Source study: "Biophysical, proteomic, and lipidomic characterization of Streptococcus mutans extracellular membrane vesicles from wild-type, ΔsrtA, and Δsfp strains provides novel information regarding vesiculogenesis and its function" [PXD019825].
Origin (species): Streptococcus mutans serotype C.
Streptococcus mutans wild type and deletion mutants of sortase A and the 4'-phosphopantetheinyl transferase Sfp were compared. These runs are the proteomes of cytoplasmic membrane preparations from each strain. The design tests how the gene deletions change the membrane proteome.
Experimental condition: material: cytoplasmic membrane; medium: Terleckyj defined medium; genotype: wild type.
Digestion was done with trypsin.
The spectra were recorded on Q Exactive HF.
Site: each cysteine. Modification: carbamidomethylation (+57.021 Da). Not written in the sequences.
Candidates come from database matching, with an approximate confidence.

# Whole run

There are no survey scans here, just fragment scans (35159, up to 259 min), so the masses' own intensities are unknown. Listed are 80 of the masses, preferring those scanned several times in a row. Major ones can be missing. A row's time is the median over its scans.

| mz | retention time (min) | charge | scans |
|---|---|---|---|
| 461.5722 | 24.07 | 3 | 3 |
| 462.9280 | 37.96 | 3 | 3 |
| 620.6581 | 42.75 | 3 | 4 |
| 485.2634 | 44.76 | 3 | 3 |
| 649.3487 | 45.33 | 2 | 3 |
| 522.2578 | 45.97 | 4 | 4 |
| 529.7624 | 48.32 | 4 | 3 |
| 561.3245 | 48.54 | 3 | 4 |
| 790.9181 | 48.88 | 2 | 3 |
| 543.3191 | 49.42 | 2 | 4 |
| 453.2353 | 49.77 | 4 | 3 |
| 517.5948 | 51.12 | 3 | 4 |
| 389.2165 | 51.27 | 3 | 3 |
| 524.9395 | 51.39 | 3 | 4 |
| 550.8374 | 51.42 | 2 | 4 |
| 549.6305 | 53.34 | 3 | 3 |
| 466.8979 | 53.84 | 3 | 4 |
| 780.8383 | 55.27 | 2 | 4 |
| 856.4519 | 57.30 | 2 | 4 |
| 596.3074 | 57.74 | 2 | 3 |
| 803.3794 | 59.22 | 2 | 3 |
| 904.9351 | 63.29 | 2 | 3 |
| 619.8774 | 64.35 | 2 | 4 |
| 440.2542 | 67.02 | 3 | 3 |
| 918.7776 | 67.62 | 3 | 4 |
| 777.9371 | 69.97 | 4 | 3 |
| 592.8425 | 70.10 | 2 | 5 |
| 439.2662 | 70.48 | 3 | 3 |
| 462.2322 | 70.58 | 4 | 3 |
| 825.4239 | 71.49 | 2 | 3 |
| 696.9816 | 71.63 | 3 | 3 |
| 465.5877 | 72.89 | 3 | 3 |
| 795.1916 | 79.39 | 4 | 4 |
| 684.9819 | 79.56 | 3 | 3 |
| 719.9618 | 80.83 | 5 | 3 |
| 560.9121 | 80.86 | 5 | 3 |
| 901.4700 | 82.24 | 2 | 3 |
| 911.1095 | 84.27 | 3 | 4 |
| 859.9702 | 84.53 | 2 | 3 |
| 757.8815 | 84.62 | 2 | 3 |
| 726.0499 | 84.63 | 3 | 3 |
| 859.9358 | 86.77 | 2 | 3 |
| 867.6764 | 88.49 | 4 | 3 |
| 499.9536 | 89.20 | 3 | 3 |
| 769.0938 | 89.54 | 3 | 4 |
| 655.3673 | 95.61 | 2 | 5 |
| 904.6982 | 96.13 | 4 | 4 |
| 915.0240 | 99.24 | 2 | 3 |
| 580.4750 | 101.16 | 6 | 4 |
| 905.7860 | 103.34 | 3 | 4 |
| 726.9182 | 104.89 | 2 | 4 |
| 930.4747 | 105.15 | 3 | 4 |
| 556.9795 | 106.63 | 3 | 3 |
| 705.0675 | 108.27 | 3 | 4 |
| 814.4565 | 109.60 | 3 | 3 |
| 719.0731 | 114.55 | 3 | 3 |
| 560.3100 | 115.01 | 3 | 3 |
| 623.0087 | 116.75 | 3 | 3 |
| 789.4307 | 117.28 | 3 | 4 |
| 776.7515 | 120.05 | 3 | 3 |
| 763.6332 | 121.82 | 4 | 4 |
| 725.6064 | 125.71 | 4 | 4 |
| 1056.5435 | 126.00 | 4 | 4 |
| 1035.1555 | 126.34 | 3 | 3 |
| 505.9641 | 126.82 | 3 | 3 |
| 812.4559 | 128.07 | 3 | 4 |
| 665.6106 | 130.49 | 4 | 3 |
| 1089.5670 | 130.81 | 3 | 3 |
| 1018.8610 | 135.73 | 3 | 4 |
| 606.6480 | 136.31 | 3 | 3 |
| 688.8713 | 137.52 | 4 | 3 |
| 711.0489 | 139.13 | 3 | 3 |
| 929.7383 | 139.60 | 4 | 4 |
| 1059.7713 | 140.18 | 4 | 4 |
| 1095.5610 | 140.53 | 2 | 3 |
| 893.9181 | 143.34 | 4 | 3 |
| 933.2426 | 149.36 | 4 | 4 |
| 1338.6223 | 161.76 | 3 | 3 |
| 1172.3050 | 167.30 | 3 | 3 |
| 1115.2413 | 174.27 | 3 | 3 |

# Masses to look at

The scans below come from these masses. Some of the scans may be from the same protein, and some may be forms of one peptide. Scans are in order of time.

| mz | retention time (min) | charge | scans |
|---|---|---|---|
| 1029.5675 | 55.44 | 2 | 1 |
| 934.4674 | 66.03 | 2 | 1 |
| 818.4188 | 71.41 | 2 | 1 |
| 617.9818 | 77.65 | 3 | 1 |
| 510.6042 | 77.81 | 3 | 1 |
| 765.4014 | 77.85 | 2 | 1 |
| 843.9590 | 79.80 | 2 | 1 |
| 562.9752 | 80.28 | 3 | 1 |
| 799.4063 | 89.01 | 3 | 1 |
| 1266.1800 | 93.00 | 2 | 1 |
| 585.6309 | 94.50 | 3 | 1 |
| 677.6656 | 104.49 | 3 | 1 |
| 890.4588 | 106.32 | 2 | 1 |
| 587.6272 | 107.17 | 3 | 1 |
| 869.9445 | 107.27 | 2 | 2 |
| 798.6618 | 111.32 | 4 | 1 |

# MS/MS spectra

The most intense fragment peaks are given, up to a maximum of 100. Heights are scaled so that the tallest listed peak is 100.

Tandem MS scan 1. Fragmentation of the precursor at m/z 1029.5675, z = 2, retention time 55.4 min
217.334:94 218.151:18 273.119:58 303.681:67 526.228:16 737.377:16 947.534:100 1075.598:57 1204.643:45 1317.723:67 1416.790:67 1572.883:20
Rank 1: SGQVNGVVLEKPIAEGYVAK 90%
From: Transporter substrate-binding domain-containing protein (IGS65_004050, A0AAX1K4K2)
Fragment annotation: y(2)+ 218.15; b(3)+ 273.12; b(6)-NH3+ 526.23; y(7)+ 737.38; y(10)+ 1075.60; y(11)+ 1204.64; y(12)+ 1317.72; y(13)+ 1416.79; y(15)+ 1572.88

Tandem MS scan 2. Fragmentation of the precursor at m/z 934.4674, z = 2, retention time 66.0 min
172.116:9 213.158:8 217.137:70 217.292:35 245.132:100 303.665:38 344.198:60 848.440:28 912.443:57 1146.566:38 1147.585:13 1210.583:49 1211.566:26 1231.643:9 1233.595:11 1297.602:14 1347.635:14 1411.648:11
Rank 1: MIVLNSPSNPTGM[Oxidation]IYSK 90%
From: Asparagine--oxo-acid transaminase (aspB, Q8DTM1)
Fragment annotation: int(IV) 213.16; a(2)+ 217.14; b(2)+ 245.13; b(3)+ 344.20; y(8)+ 912.44; y(11)-CH4SO+ 1146.57; y(11)+ 1210.58; y(12)+ 1297.60; y(13)+ 1411.65

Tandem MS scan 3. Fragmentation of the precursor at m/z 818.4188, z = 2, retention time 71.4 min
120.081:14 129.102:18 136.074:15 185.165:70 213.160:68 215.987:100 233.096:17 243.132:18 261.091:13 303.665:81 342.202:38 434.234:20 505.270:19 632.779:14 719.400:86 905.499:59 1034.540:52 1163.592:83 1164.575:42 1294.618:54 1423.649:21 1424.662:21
Rank 1: VLEMEESVTLATSAR 99%
From: Asparagine--oxo-acid transaminase (aspB, Q8DTM1)
Fragment annotation: a(2)+ 185.17; b(2)+ 213.16; int(EM-CO) 233.10; int(LE) 243.13; int(EM) 261.09; b(3)+ 342.20; y(4)+ 434.23; y(5)+ 505.27; y(7)+ 719.40; y(9)+ 905.50; y(10)+ 1034.54; y(11)+ 1163.59; y(12)+ 1294.62; y(13)+ 1423.65; y(13)+ isotope 1424.66

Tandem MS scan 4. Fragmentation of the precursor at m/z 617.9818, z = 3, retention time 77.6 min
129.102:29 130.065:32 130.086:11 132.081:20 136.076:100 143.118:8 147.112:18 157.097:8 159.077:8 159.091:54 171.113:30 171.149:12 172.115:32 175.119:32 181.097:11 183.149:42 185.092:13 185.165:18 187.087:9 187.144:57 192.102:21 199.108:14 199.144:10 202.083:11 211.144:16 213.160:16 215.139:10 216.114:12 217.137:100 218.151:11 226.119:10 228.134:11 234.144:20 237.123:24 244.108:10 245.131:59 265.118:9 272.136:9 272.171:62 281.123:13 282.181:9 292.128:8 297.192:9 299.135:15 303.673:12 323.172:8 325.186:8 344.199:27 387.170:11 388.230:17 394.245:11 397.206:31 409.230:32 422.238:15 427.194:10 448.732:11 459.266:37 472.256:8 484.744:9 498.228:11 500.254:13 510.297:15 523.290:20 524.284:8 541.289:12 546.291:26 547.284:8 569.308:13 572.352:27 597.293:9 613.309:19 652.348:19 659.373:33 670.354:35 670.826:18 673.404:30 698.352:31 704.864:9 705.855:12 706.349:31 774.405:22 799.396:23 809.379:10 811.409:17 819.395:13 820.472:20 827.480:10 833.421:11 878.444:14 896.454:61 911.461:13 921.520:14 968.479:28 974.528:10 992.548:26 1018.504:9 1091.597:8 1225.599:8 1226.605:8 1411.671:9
Against scan 2, the neutral mass is about 16.00 Da lighter. Recurring here: scan 2's b(2)+ and b(3)+. Moved by the same mass: scan 2's y(8)+ to 896.45.
Rank 1: MIVLNSPSNPTGMIYSK 99%
From: Asparagine--oxo-acid transaminase (aspB, Q8DTM1)
Fragment annotation: y(1)-H2O+ 129.10; y(1)-NH3+ 130.09; Imm-Y 136.08; y(1)+ 147.11; y(3)++ 199.11; a(2)+ 217.14; y(2)+ 234.14; b(2)+ 245.13; int(NSP-H2O) 281.12; int(NSP) 299.14; b(3)+ 344.20; int(PTGM) 387.17; y(3)+ 397.21; y(8)++ 448.73; int(PTGMI) 500.25; y(4)+ 510.30; y(6)+ 698.35; y(7)+ 799.40; y(8)-H2O+ 878.44; y(8)+ 896.45

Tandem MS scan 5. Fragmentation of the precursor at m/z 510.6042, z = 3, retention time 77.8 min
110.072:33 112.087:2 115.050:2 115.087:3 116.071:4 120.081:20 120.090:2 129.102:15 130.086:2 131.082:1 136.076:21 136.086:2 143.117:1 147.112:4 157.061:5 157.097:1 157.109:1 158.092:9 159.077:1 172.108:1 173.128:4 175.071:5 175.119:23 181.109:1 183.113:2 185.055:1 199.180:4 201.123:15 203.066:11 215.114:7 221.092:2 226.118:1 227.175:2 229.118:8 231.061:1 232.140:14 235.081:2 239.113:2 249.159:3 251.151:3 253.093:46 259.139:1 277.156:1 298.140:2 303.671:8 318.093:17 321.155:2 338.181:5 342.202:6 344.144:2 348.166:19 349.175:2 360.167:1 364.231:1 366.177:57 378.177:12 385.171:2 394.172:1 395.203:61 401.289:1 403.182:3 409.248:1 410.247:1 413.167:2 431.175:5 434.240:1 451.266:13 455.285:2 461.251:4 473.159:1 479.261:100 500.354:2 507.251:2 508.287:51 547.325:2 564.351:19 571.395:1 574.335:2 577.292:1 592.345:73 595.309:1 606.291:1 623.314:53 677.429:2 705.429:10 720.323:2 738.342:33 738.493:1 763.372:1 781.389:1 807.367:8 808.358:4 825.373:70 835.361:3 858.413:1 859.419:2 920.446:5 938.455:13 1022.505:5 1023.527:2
Rank 1: HDILILSDDIYGR 99%
From: Asparagine--oxo-acid transaminase (aspB, Q8DTM1)
Fragment annotation: Imm-H 110.07; Imm-R-NH3 112.09; Imm-Y 136.08; y(1)-H2O+ 157.11; y(1)-NH3+ 158.09; int(LS-CO) 173.13; int(SD-CO) 175.07; y(1)+ 175.12; int(LS-H2O) 183.11; int(SD-H2O) 185.06; int(IL-CO) 199.18; int(LS) 201.12; int(SD) 203.07; y(2)-NH3+ 215.11; int(YG) 221.09; int(IL) 227.18; int(DI) 229.12; int(DD) 231.06; y(2)+ 232.14; b(2)-H2O+ 235.08; int(IY-CO) 249.16; b(2)+ 253.09; int(IY) 277.16; int(SDD) 318.09; a(3)+ 338.18; int(DIL) 342.20; int(DDI) 344.14; b(3)-H2O+ 348.17; b(3)+ 366.18; y(3)-NH3+ 378.18; y(3)+ 395.20; int(LSDD) 431.18; a(4)+ 451.27; int(DILI) 455.29; b(4)-H2O+ 461.25; b(4)+ 479.26; y(4)+ 508.29; a(5)+ 564.35; b(5)-H2O+ 574.34; b(5)+ 592.35; y(5)-NH3+ 606.29; y(5)+ 623.31; a(6)+ 677.43; b(6)+ 705.43; y(6)-H2O+ 720.32; y(6)+ 738.34; y(7)-H2O+ 807.37; y(7)+ 825.37; y(8)-H2O+ 920.45; y(8)+ 938.46; b(9)+ 1022.51

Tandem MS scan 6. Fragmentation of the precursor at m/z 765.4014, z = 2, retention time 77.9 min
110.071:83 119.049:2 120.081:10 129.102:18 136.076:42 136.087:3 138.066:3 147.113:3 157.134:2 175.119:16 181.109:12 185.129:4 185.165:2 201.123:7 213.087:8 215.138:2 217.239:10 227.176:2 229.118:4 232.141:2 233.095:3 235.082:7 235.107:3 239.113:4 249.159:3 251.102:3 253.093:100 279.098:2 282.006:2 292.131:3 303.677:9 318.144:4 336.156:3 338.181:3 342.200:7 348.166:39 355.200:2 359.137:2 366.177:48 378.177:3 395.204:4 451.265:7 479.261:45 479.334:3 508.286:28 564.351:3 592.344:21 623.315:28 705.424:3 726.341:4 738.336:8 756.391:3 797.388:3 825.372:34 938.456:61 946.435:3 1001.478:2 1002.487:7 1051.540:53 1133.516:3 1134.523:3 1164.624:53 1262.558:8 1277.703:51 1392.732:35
Same neutral mass as scan 5, at another charge and at about the same time. Recurring here: scan 5's y(1)+, y(2)+, y(3)+, y(4)+, y(5)+, y(6)+, y(7)+ and y(8)+.
Rank 1: HDILILSDDIYGR 99%
From: Asparagine--oxo-acid transaminase (aspB, Q8DTM1)
Fragment annotation: Imm-H 110.07; Imm-Y 136.08; y(1)+ 175.12; int(LS) 201.12; int(IL) 227.18; int(DI) 229.12; y(2)+ 232.14; b(2)-H2O+ 235.08; b(2)+ 253.09; a(3)+ 338.18; int(DIL) 342.20; b(3)-H2O+ 348.17; b(3)+ 366.18; y(3)-NH3+ 378.18; y(3)+ 395.20; a(4)+ 451.27; b(4)+ 479.26; y(4)+ 508.29; a(5)+ 564.35; b(5)+ 592.34; y(5)+ 623.32; b(6)+ 705.42; y(6)+ 738.34; precursor-H2O++ 756.39; y(7)+ 825.37; y(8)+ 938.46; y(9)+ 1051.54; y(10)+ 1164.62; y(11)+ 1277.70; y(12)+ 1392.73

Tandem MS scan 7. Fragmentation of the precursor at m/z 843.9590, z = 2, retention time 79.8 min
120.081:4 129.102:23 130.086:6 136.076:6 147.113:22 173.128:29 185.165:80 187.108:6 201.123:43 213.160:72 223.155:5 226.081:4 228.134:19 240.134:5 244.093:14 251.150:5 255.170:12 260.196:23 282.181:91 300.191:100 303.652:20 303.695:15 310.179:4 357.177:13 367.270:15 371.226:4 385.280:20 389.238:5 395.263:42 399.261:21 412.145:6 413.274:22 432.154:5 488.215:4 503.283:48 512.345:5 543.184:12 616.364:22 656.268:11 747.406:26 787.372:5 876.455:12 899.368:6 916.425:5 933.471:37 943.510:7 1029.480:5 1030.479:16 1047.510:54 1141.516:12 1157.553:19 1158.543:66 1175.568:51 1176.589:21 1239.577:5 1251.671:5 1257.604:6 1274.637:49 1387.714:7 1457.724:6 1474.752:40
Rank 1: IVSLVQNGEMINELK 99%
From: Transporter substrate-binding domain-containing protein (IGS65_004050, A0AAX1K4K2)
Fragment annotation: y(1)-H2O+ 129.10; y(1)-NH3+ 130.09; y(1)+ 147.11; int(SL-CO) 173.13; a(2)+ 185.17; int(VS) 187.11; int(SL) 201.12; b(2)+ 213.16; int(NE-H2O) 226.08; int(VQ) 228.13; int(NE) 244.09; y(2)+ 260.20; b(3)-H2O+ 282.18; b(3)+ 300.19; int(INE) 357.18; y(3)-H2O+ 371.23; a(4)+ 385.28; y(3)+ 389.24; b(4)-H2O+ 395.26; int(VSLV) 399.26; b(4)+ 413.27; int(NGEM) 432.15; int(EMIN) 488.22; y(4)+ 503.28; b(5)+ 512.35; y(5)+ 616.36; y(6)+ 747.41; y(7)+ 876.46; y(8)+ 933.47; y(9)-NH3+ 1030.48; y(9)+ 1047.51; y(10)-H2O+ 1157.55; y(10)-NH3+ 1158.54; y(10)+ 1175.57; y(11)-NH3+ 1257.60; y(11)+ 1274.64; y(12)+ 1387.71; y(13)-NH3+ 1457.72; y(13)+ 1474.75

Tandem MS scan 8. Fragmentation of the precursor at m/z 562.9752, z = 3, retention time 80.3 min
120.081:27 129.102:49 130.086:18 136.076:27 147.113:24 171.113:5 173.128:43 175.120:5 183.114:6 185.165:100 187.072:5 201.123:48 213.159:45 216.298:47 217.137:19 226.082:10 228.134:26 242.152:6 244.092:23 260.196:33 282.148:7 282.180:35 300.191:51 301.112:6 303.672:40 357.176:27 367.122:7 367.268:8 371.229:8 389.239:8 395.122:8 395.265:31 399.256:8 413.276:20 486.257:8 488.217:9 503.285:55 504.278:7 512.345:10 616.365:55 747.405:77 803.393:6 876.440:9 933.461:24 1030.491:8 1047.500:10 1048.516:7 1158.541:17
The same neutral mass as scan 7, in a different charge state and at about the same time. The peaks in common include that scan's y(1)+, y(2)+, y(3)+, y(4)+, y(5)+, y(6)+, y(7)+ and y(8)+.
Rank 1: IVSLVQNGEMINELK 99%
From: Transporter substrate-binding domain-containing protein (IGS65_004050, A0AAX1K4K2)
Fragment annotation: y(1)-H2O+ 129.10; y(1)-NH3+ 130.09; y(1)+ 147.11; int(SL-CO) 173.13; int(SL-H2O) 183.11; a(2)+ 185.17; int(GE) 187.07; int(SL) 201.12; b(2)+ 213.16; int(NE-H2O) 226.08; int(VQ) 228.13; int(NE) 244.09; y(2)+ 260.20; b(3)-H2O+ 282.18; b(3)+ 300.19; int(NGE) 301.11; int(INE) 357.18; y(3)-H2O+ 371.23; y(3)+ 389.24; b(4)-H2O+ 395.27; int(VSLV) 399.26; b(4)+ 413.28; y(4)-NH3+ 486.26; int(EMIN) 488.22; y(4)+ 503.29; b(5)+ 512.35; y(5)+ 616.37; y(6)+ 747.41; y(7)+ 876.44; y(8)+ 933.46; y(9)-NH3+ 1030.49; y(10)-NH3+ 1158.54

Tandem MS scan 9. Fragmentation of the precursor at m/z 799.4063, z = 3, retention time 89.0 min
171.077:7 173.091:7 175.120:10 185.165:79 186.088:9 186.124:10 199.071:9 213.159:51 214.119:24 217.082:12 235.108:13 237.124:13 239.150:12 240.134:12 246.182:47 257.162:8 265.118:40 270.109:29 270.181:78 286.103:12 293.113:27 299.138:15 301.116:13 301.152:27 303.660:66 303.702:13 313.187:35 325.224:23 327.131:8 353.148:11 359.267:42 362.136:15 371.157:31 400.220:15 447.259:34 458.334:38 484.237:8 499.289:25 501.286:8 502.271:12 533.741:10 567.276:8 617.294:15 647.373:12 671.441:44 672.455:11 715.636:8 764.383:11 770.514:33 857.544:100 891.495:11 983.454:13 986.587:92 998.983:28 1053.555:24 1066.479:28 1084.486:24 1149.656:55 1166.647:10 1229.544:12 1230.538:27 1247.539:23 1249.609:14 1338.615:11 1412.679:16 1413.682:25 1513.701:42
Rank 1: QKVYDFSDTYYESVNVVIVK 99%
From: Transporter substrate-binding domain-containing protein (IGS65_004050, A0AAX1K4K2)
Fragment annotation: b(2)-H2O+ 239.15; b(2)-NH3+ 240.13; y(2)+ 246.18; b(2)+ 257.16; int(SVN) 301.15; int(VNV) 313.19; y(3)+ 359.27; int(SVNV) 400.22; y(4)+ 458.33; b(4)-H2O+ 501.29; b(4)-NH3+ 502.27; b(9)-H2O++ 533.74; b(5)-NH3+ 617.29; y(6)+ 671.44; y(7)+ 770.51; y(8)+ 857.54; b(8)+ 983.45; y(9)+ 986.59; b(9)-H2O+ 1066.48; b(9)+ 1084.49; y(10)+ 1149.66; b(10)-H2O+ 1229.54; b(10)-NH3+ 1230.54; b(10)+ 1247.54

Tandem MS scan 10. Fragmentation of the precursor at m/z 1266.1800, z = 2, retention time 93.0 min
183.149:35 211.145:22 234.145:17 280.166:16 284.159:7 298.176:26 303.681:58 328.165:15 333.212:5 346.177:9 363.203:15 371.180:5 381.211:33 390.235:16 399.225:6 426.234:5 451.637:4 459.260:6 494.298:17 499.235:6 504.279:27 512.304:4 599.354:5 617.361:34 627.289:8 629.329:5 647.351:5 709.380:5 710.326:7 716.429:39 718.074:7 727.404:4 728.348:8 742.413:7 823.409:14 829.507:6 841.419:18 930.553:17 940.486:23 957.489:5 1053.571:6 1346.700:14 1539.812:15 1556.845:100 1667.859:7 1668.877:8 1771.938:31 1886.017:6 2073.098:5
Rank 1: FTPISTISQPICQQTIVINGVSK 99%
From: Asparagine--oxo-acid transaminase (aspB, Q8DTM1)
Fragment annotation: int(PI-CO) 183.15; int(PI) 211.15; y(2)+ 234.15; int(PIS-H2O) 280.17; int(PIS) 298.18; b(3)-H2O+ 328.17; y(3)+ 333.21; b(3)+ 346.18; y(4)+ 390.24; int(TPIS) 399.23; int(ISQP) 426.23; b(4)+ 459.26; int(QPIC) 499.24; y(5)+ 504.28; int(PISTI) 512.30; y(6)-H2O+ 599.35; y(6)+ 617.36; int(PICQQ) 627.29; b(6)-H2O+ 629.33; y(7)+ 716.43; b(7)-H2O+ 742.41; y(8)+ 829.51; y(9)+ 930.55; y(12)+ 1346.70; y(14)-NH3+ 1539.81; y(14)+ 1556.85; y(16)+ 1771.94; y(19)+ 2073.10

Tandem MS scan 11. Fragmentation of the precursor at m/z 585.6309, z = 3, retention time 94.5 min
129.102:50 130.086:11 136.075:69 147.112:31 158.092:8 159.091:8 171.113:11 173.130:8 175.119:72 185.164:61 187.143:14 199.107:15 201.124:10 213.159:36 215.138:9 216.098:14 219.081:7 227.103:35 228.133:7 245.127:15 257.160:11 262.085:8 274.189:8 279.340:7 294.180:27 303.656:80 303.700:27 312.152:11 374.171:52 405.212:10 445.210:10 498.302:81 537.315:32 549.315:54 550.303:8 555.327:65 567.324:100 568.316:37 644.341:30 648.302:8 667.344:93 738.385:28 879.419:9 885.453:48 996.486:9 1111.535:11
Rank 1: IVVAM[Oxidation]NPEFAPFEFK 99%
From: Transporter substrate-binding domain-containing protein (IGS65_004050, A0AAX1K4K2)
Fragment annotation: y(1)-H2O+ 129.10; y(1)-NH3+ 130.09; y(1)+ 147.11; a(2)+ 185.16; b(2)+ 213.16; y(2)+ 294.18; int(PEF) 374.17; y(3)-H2O+ 405.21; int(PEFA) 445.21; b(6)+ 644.34; y(5)+ 667.34; y(6)+ 738.39; y(7)+ 885.45; y(8)-H2O+ 996.49; y(9)+ 1111.54

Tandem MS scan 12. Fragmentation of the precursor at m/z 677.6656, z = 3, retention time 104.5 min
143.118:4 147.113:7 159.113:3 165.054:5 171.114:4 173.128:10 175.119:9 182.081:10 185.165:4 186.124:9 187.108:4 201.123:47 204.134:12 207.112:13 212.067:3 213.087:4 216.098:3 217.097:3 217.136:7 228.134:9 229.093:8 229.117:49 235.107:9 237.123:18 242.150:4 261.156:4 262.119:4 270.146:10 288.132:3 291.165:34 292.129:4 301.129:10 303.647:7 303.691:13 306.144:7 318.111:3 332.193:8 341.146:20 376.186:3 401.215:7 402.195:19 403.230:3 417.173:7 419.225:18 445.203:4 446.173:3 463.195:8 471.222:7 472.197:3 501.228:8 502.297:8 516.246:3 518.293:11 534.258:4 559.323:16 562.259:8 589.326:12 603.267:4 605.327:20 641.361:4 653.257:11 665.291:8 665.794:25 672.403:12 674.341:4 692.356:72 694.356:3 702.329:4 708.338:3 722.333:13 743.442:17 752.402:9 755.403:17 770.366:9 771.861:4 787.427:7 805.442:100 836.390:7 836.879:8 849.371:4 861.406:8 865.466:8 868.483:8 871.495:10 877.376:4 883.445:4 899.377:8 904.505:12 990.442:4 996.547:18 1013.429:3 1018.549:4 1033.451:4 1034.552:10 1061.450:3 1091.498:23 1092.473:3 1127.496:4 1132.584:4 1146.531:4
Rank 1: VEFSAMSFNNVLSSVQSGK 99%
From: Transporter substrate-binding domain-containing protein (IGS65_004050, A0AAX1K4K2)
Fragment annotation: y(1)+ 147.11; y(2)-H2O+ 186.12; y(2)-NH3+ 187.11; a(2)+ 201.12; y(2)+ 204.13; int(FS-CO) 207.11; int(QS) 216.10; int(FS-H2O) 217.10; int(VQ) 228.13; int(NN) 229.09; b(2)+ 229.12; int(FS) 235.11; int(FN) 262.12; int(FSA-H2O) 288.13; y(3)+ 291.17; int(FSA) 306.14; b(3)+ 376.19; y(4)-H2O+ 401.22; y(4)-NH3+ 402.20; y(8)++ 403.23; y(4)+ 419.23; b(4)-H2O+ 445.20; int(SFNN) 463.20; b(5)-H2O+ 516.25; y(5)+ 518.29; b(5)+ 534.26; y(6)+ 605.33; b(6)+ 665.29; y(7)-H2O+ 674.34; y(7)+ 692.36; y(8)-H2O+ 787.43; y(8)+ 805.44; y(9)+ 904.51; b(9)+ 1013.43; y(10)+ 1018.55; b(10)+ 1127.50; y(11)+ 1132.58

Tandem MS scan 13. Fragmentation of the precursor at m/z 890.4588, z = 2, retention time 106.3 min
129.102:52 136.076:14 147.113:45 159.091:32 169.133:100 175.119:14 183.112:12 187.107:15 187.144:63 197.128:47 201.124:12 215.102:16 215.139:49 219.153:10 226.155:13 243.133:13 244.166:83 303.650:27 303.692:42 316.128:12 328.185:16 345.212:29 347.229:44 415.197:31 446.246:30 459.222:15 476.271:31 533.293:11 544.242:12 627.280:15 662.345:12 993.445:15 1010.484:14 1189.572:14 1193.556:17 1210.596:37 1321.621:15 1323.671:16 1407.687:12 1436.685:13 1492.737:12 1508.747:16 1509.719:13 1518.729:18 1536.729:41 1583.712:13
Rank 1: DVLELSLGQPDFVTPK + a sodium ion in place of a proton (+21.982 Da) (site open) 90%
From: Asparagine--oxo-acid transaminase (aspB, Q8DTM1)
Fragment annotation: y(1)-H2O+ 129.10; y(1)+ 147.11; a(2)+ 187.11; b(2)+ 215.10; y(2)-H2O+ 226.16; y(2)+ 244.17; b(3)+ 328.19; y(3)+ 345.21; y(12)++ 662.35; y(9)-NH3+ 993.45; y(9)+ 1010.48; b(11)+ 1189.57; y(11)-NH3+ 1193.56; y(11)+ 1210.60; y(12)+ 1323.67; a(14)+ 1508.75; b(14)-H2O+ 1518.73; b(14)+ 1536.73

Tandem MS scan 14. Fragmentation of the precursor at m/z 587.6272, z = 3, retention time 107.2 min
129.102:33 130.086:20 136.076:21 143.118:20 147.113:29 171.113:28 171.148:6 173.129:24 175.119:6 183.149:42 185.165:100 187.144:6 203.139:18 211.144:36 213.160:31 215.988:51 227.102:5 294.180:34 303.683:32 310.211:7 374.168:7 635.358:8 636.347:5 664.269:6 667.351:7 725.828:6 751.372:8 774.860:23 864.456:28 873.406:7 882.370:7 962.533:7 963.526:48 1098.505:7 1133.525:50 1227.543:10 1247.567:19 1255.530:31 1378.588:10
Relative to scan 11, the neutral mass is about 5.99 Da heavier. The peaks in common include scan 11's b(2)+, y(1)+, y(2)+ and y(5)+.
Rank 1: IVVAMNPEFAPFEFK with a sodium ion in place of a proton (+21.982 Da) (unlocalised) 90%
From: Transporter substrate-binding domain-containing protein (IGS65_004050, A0AAX1K4K2)
Fragment annotation: y(1)-H2O+ 129.10; y(1)-NH3+ 130.09; y(1)+ 147.11; a(2)+ 185.17; b(2)+ 213.16; y(2)+ 294.18; int(PFE) 374.17; y(5)+ 667.35; y(13)++ 774.86; y(9)+ 1133.53; y(10)+ 1247.57

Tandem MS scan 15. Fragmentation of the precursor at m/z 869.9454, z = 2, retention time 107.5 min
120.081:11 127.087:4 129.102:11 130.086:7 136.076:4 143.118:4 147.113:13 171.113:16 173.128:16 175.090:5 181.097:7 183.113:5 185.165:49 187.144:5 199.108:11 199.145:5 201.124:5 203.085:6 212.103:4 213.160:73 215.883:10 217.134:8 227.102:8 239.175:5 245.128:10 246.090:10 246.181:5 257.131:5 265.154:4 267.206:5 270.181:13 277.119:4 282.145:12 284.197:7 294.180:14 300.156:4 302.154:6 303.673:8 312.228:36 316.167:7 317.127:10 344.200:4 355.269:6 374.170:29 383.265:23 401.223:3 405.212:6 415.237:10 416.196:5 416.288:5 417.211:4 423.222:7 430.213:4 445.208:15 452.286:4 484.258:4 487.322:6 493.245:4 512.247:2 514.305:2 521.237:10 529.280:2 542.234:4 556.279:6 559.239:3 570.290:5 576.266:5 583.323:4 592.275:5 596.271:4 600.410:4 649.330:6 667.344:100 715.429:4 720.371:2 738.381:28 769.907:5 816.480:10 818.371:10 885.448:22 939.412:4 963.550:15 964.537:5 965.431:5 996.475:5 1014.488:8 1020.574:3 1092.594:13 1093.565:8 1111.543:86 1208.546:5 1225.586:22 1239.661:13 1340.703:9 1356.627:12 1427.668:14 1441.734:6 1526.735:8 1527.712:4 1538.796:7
Compared with scan 11, the neutral mass is about 15.99 Da lighter. Recurring here: scan 11's b(2)+, y(1)+, y(2)+, y(5)+, y(6)+, y(7)+ and y(9)+.
Rank 1: IVVAMNPEFAPFEFK 99%
From: Transporter substrate-binding domain-containing protein (IGS65_004050, A0AAX1K4K2)
Fragment annotation: Imm-F 120.08; y(1)-H2O+ 129.10; y(1)-NH3+ 130.09; int(VA-CO) 143.12; y(1)+ 147.11; int(VA) 171.11; int(AM-CO) 175.09; a(2)+ 185.17; int(PE-CO) 199.11; int(VV) 199.15; int(AM) 203.09; int(NP) 212.10; b(2)+ 213.16; int(PF-CO) 217.13; int(PE) 227.10; int(PF) 245.13; int(MN) 246.09; int(VVA) 270.18; int(EF) 277.12; y(2)+ 294.18; int(VAM) 302.15; b(3)+ 312.23; int(FAP) 316.17; int(AMN) 317.13; a(4)+ 355.27; int(PEF) 374.17; b(4)+ 383.27; int(VVAM) 401.22; y(3)-H2O+ 405.21; int(VAMN) 416.20; y(3)+ 423.22; int(PEFA) 445.21; b(5)+ 514.31; int(PFEF) 521.24; y(9)++ 556.28; y(4)+ 570.29; y(5)-H2O+ 649.33; y(5)+ 667.34; y(6)-H2O+ 720.37; y(6)+ 738.38; y(7)+ 885.45; y(8)-H2O+ 996.48; y(8)+ 1014.49; y(9)+ 1111.54; y(10)+ 1225.59; y(11)+ 1356.63; y(12)+ 1427.67; y(13)+ 1526.74

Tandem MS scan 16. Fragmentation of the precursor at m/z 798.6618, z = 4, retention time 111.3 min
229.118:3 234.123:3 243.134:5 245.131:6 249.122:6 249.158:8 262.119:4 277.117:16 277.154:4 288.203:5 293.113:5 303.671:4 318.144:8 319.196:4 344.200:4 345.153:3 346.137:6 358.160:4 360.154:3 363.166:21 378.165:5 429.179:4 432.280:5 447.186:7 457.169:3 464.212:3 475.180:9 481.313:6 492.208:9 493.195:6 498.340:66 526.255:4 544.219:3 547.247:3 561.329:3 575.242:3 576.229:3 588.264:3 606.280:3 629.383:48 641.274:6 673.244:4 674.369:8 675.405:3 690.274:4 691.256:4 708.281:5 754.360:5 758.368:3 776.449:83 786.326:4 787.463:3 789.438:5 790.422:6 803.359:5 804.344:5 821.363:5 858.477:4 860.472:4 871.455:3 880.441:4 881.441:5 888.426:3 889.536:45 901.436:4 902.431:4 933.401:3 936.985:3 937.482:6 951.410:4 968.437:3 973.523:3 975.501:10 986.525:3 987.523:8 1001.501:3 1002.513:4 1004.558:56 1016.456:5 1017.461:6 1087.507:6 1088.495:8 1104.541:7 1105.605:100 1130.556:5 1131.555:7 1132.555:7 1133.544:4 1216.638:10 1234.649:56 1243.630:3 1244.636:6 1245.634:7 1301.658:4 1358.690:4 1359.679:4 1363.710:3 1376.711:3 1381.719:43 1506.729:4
Rank 1: MIVLNSPSNPTGMIYSKEELEAIGNWAVK 60% or none of these 40%
From: a variant or close relative of Asparagine--oxo-acid transaminase (aspB, Q8DTM1), if the peptide is right
Fragment annotation: b(2)+ 245.13; b(3)+ 344.20; y(6)+ 674.37; y(8)+ 858.48; y(9)+ 987.52; y(12)+ 1358.69

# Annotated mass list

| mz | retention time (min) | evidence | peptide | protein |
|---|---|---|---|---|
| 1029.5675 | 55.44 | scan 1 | SGQVNGVVLEKPIAEGYVAK | Transporter substrate-binding domain-containing protein (A0AAX1K4K2) |
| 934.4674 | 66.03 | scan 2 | MIVLNSPSNPTGM[Oxidation]IYSK | aspB |
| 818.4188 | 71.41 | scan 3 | VLEMEESVTLATSAR | aspB |
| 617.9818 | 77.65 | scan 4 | MIVLNSPSNPTGMIYSK | aspB |
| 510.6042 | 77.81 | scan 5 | HDILILSDDIYGR | aspB |
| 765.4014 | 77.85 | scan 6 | HDILILSDDIYGR | aspB |
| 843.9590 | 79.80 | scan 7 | IVSLVQNGEMINELK | Transporter substrate-binding domain-containing protein (A0AAX1K4K2) |
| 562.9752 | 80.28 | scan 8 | IVSLVQNGEMINELK | Transporter substrate-binding domain-containing protein (A0AAX1K4K2) |
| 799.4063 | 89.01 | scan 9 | QKVYDFSDTYYESVNVVIVK | Transporter substrate-binding domain-containing protein (A0AAX1K4K2) |
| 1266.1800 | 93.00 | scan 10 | FTPISTISQPICQQTIVINGVSK | aspB |
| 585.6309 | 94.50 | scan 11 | IVVAM[Oxidation]NPEFAPFEFK | Transporter substrate-binding domain-containing protein (A0AAX1K4K2) |
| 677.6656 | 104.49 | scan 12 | VEFSAMSFNNVLSSVQSGK | Transporter substrate-binding domain-containing protein (A0AAX1K4K2) |
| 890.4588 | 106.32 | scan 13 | DVLELSLGQPDFVTPK + a sodium ion in place of a proton (+21.982 Da) (site open) | aspB |
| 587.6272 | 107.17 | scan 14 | IVVAMNPEFAPFEFK with a sodium ion in place of a proton (+21.982 Da) (unlocalised) | Transporter substrate-binding domain-containing protein (A0AAX1K4K2) |
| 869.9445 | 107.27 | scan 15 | IVVAMNPEFAPFEFK | Transporter substrate-binding domain-containing protein (A0AAX1K4K2) |
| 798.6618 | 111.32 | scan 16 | MIVLNSPSNPTGMIYSKEELEAIGNWAVK (uncertain) | a variant or close relative of aspB, if the peptide is right |

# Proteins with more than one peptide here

- Scans 1, 7, 8, 9, 11, 12, 14 and 15: 5 peptides of Transporter substrate-binding domain-containing protein (IGS65_004050, A0AAX1K4K2). These scans cover residues 41-55, 83-101, 116-135 and 174-208 of its 271 residues.
- Scans 2, 3, 4, 5, 6, 10 and 13: 5 peptides of Asparagine--oxo-acid transaminase (aspB, Q8DTM1). These scans cover residues 8-22, 32-47, 168-184, 197-209 and 217-239 of its 393 residues. Scan 16 may belong here too.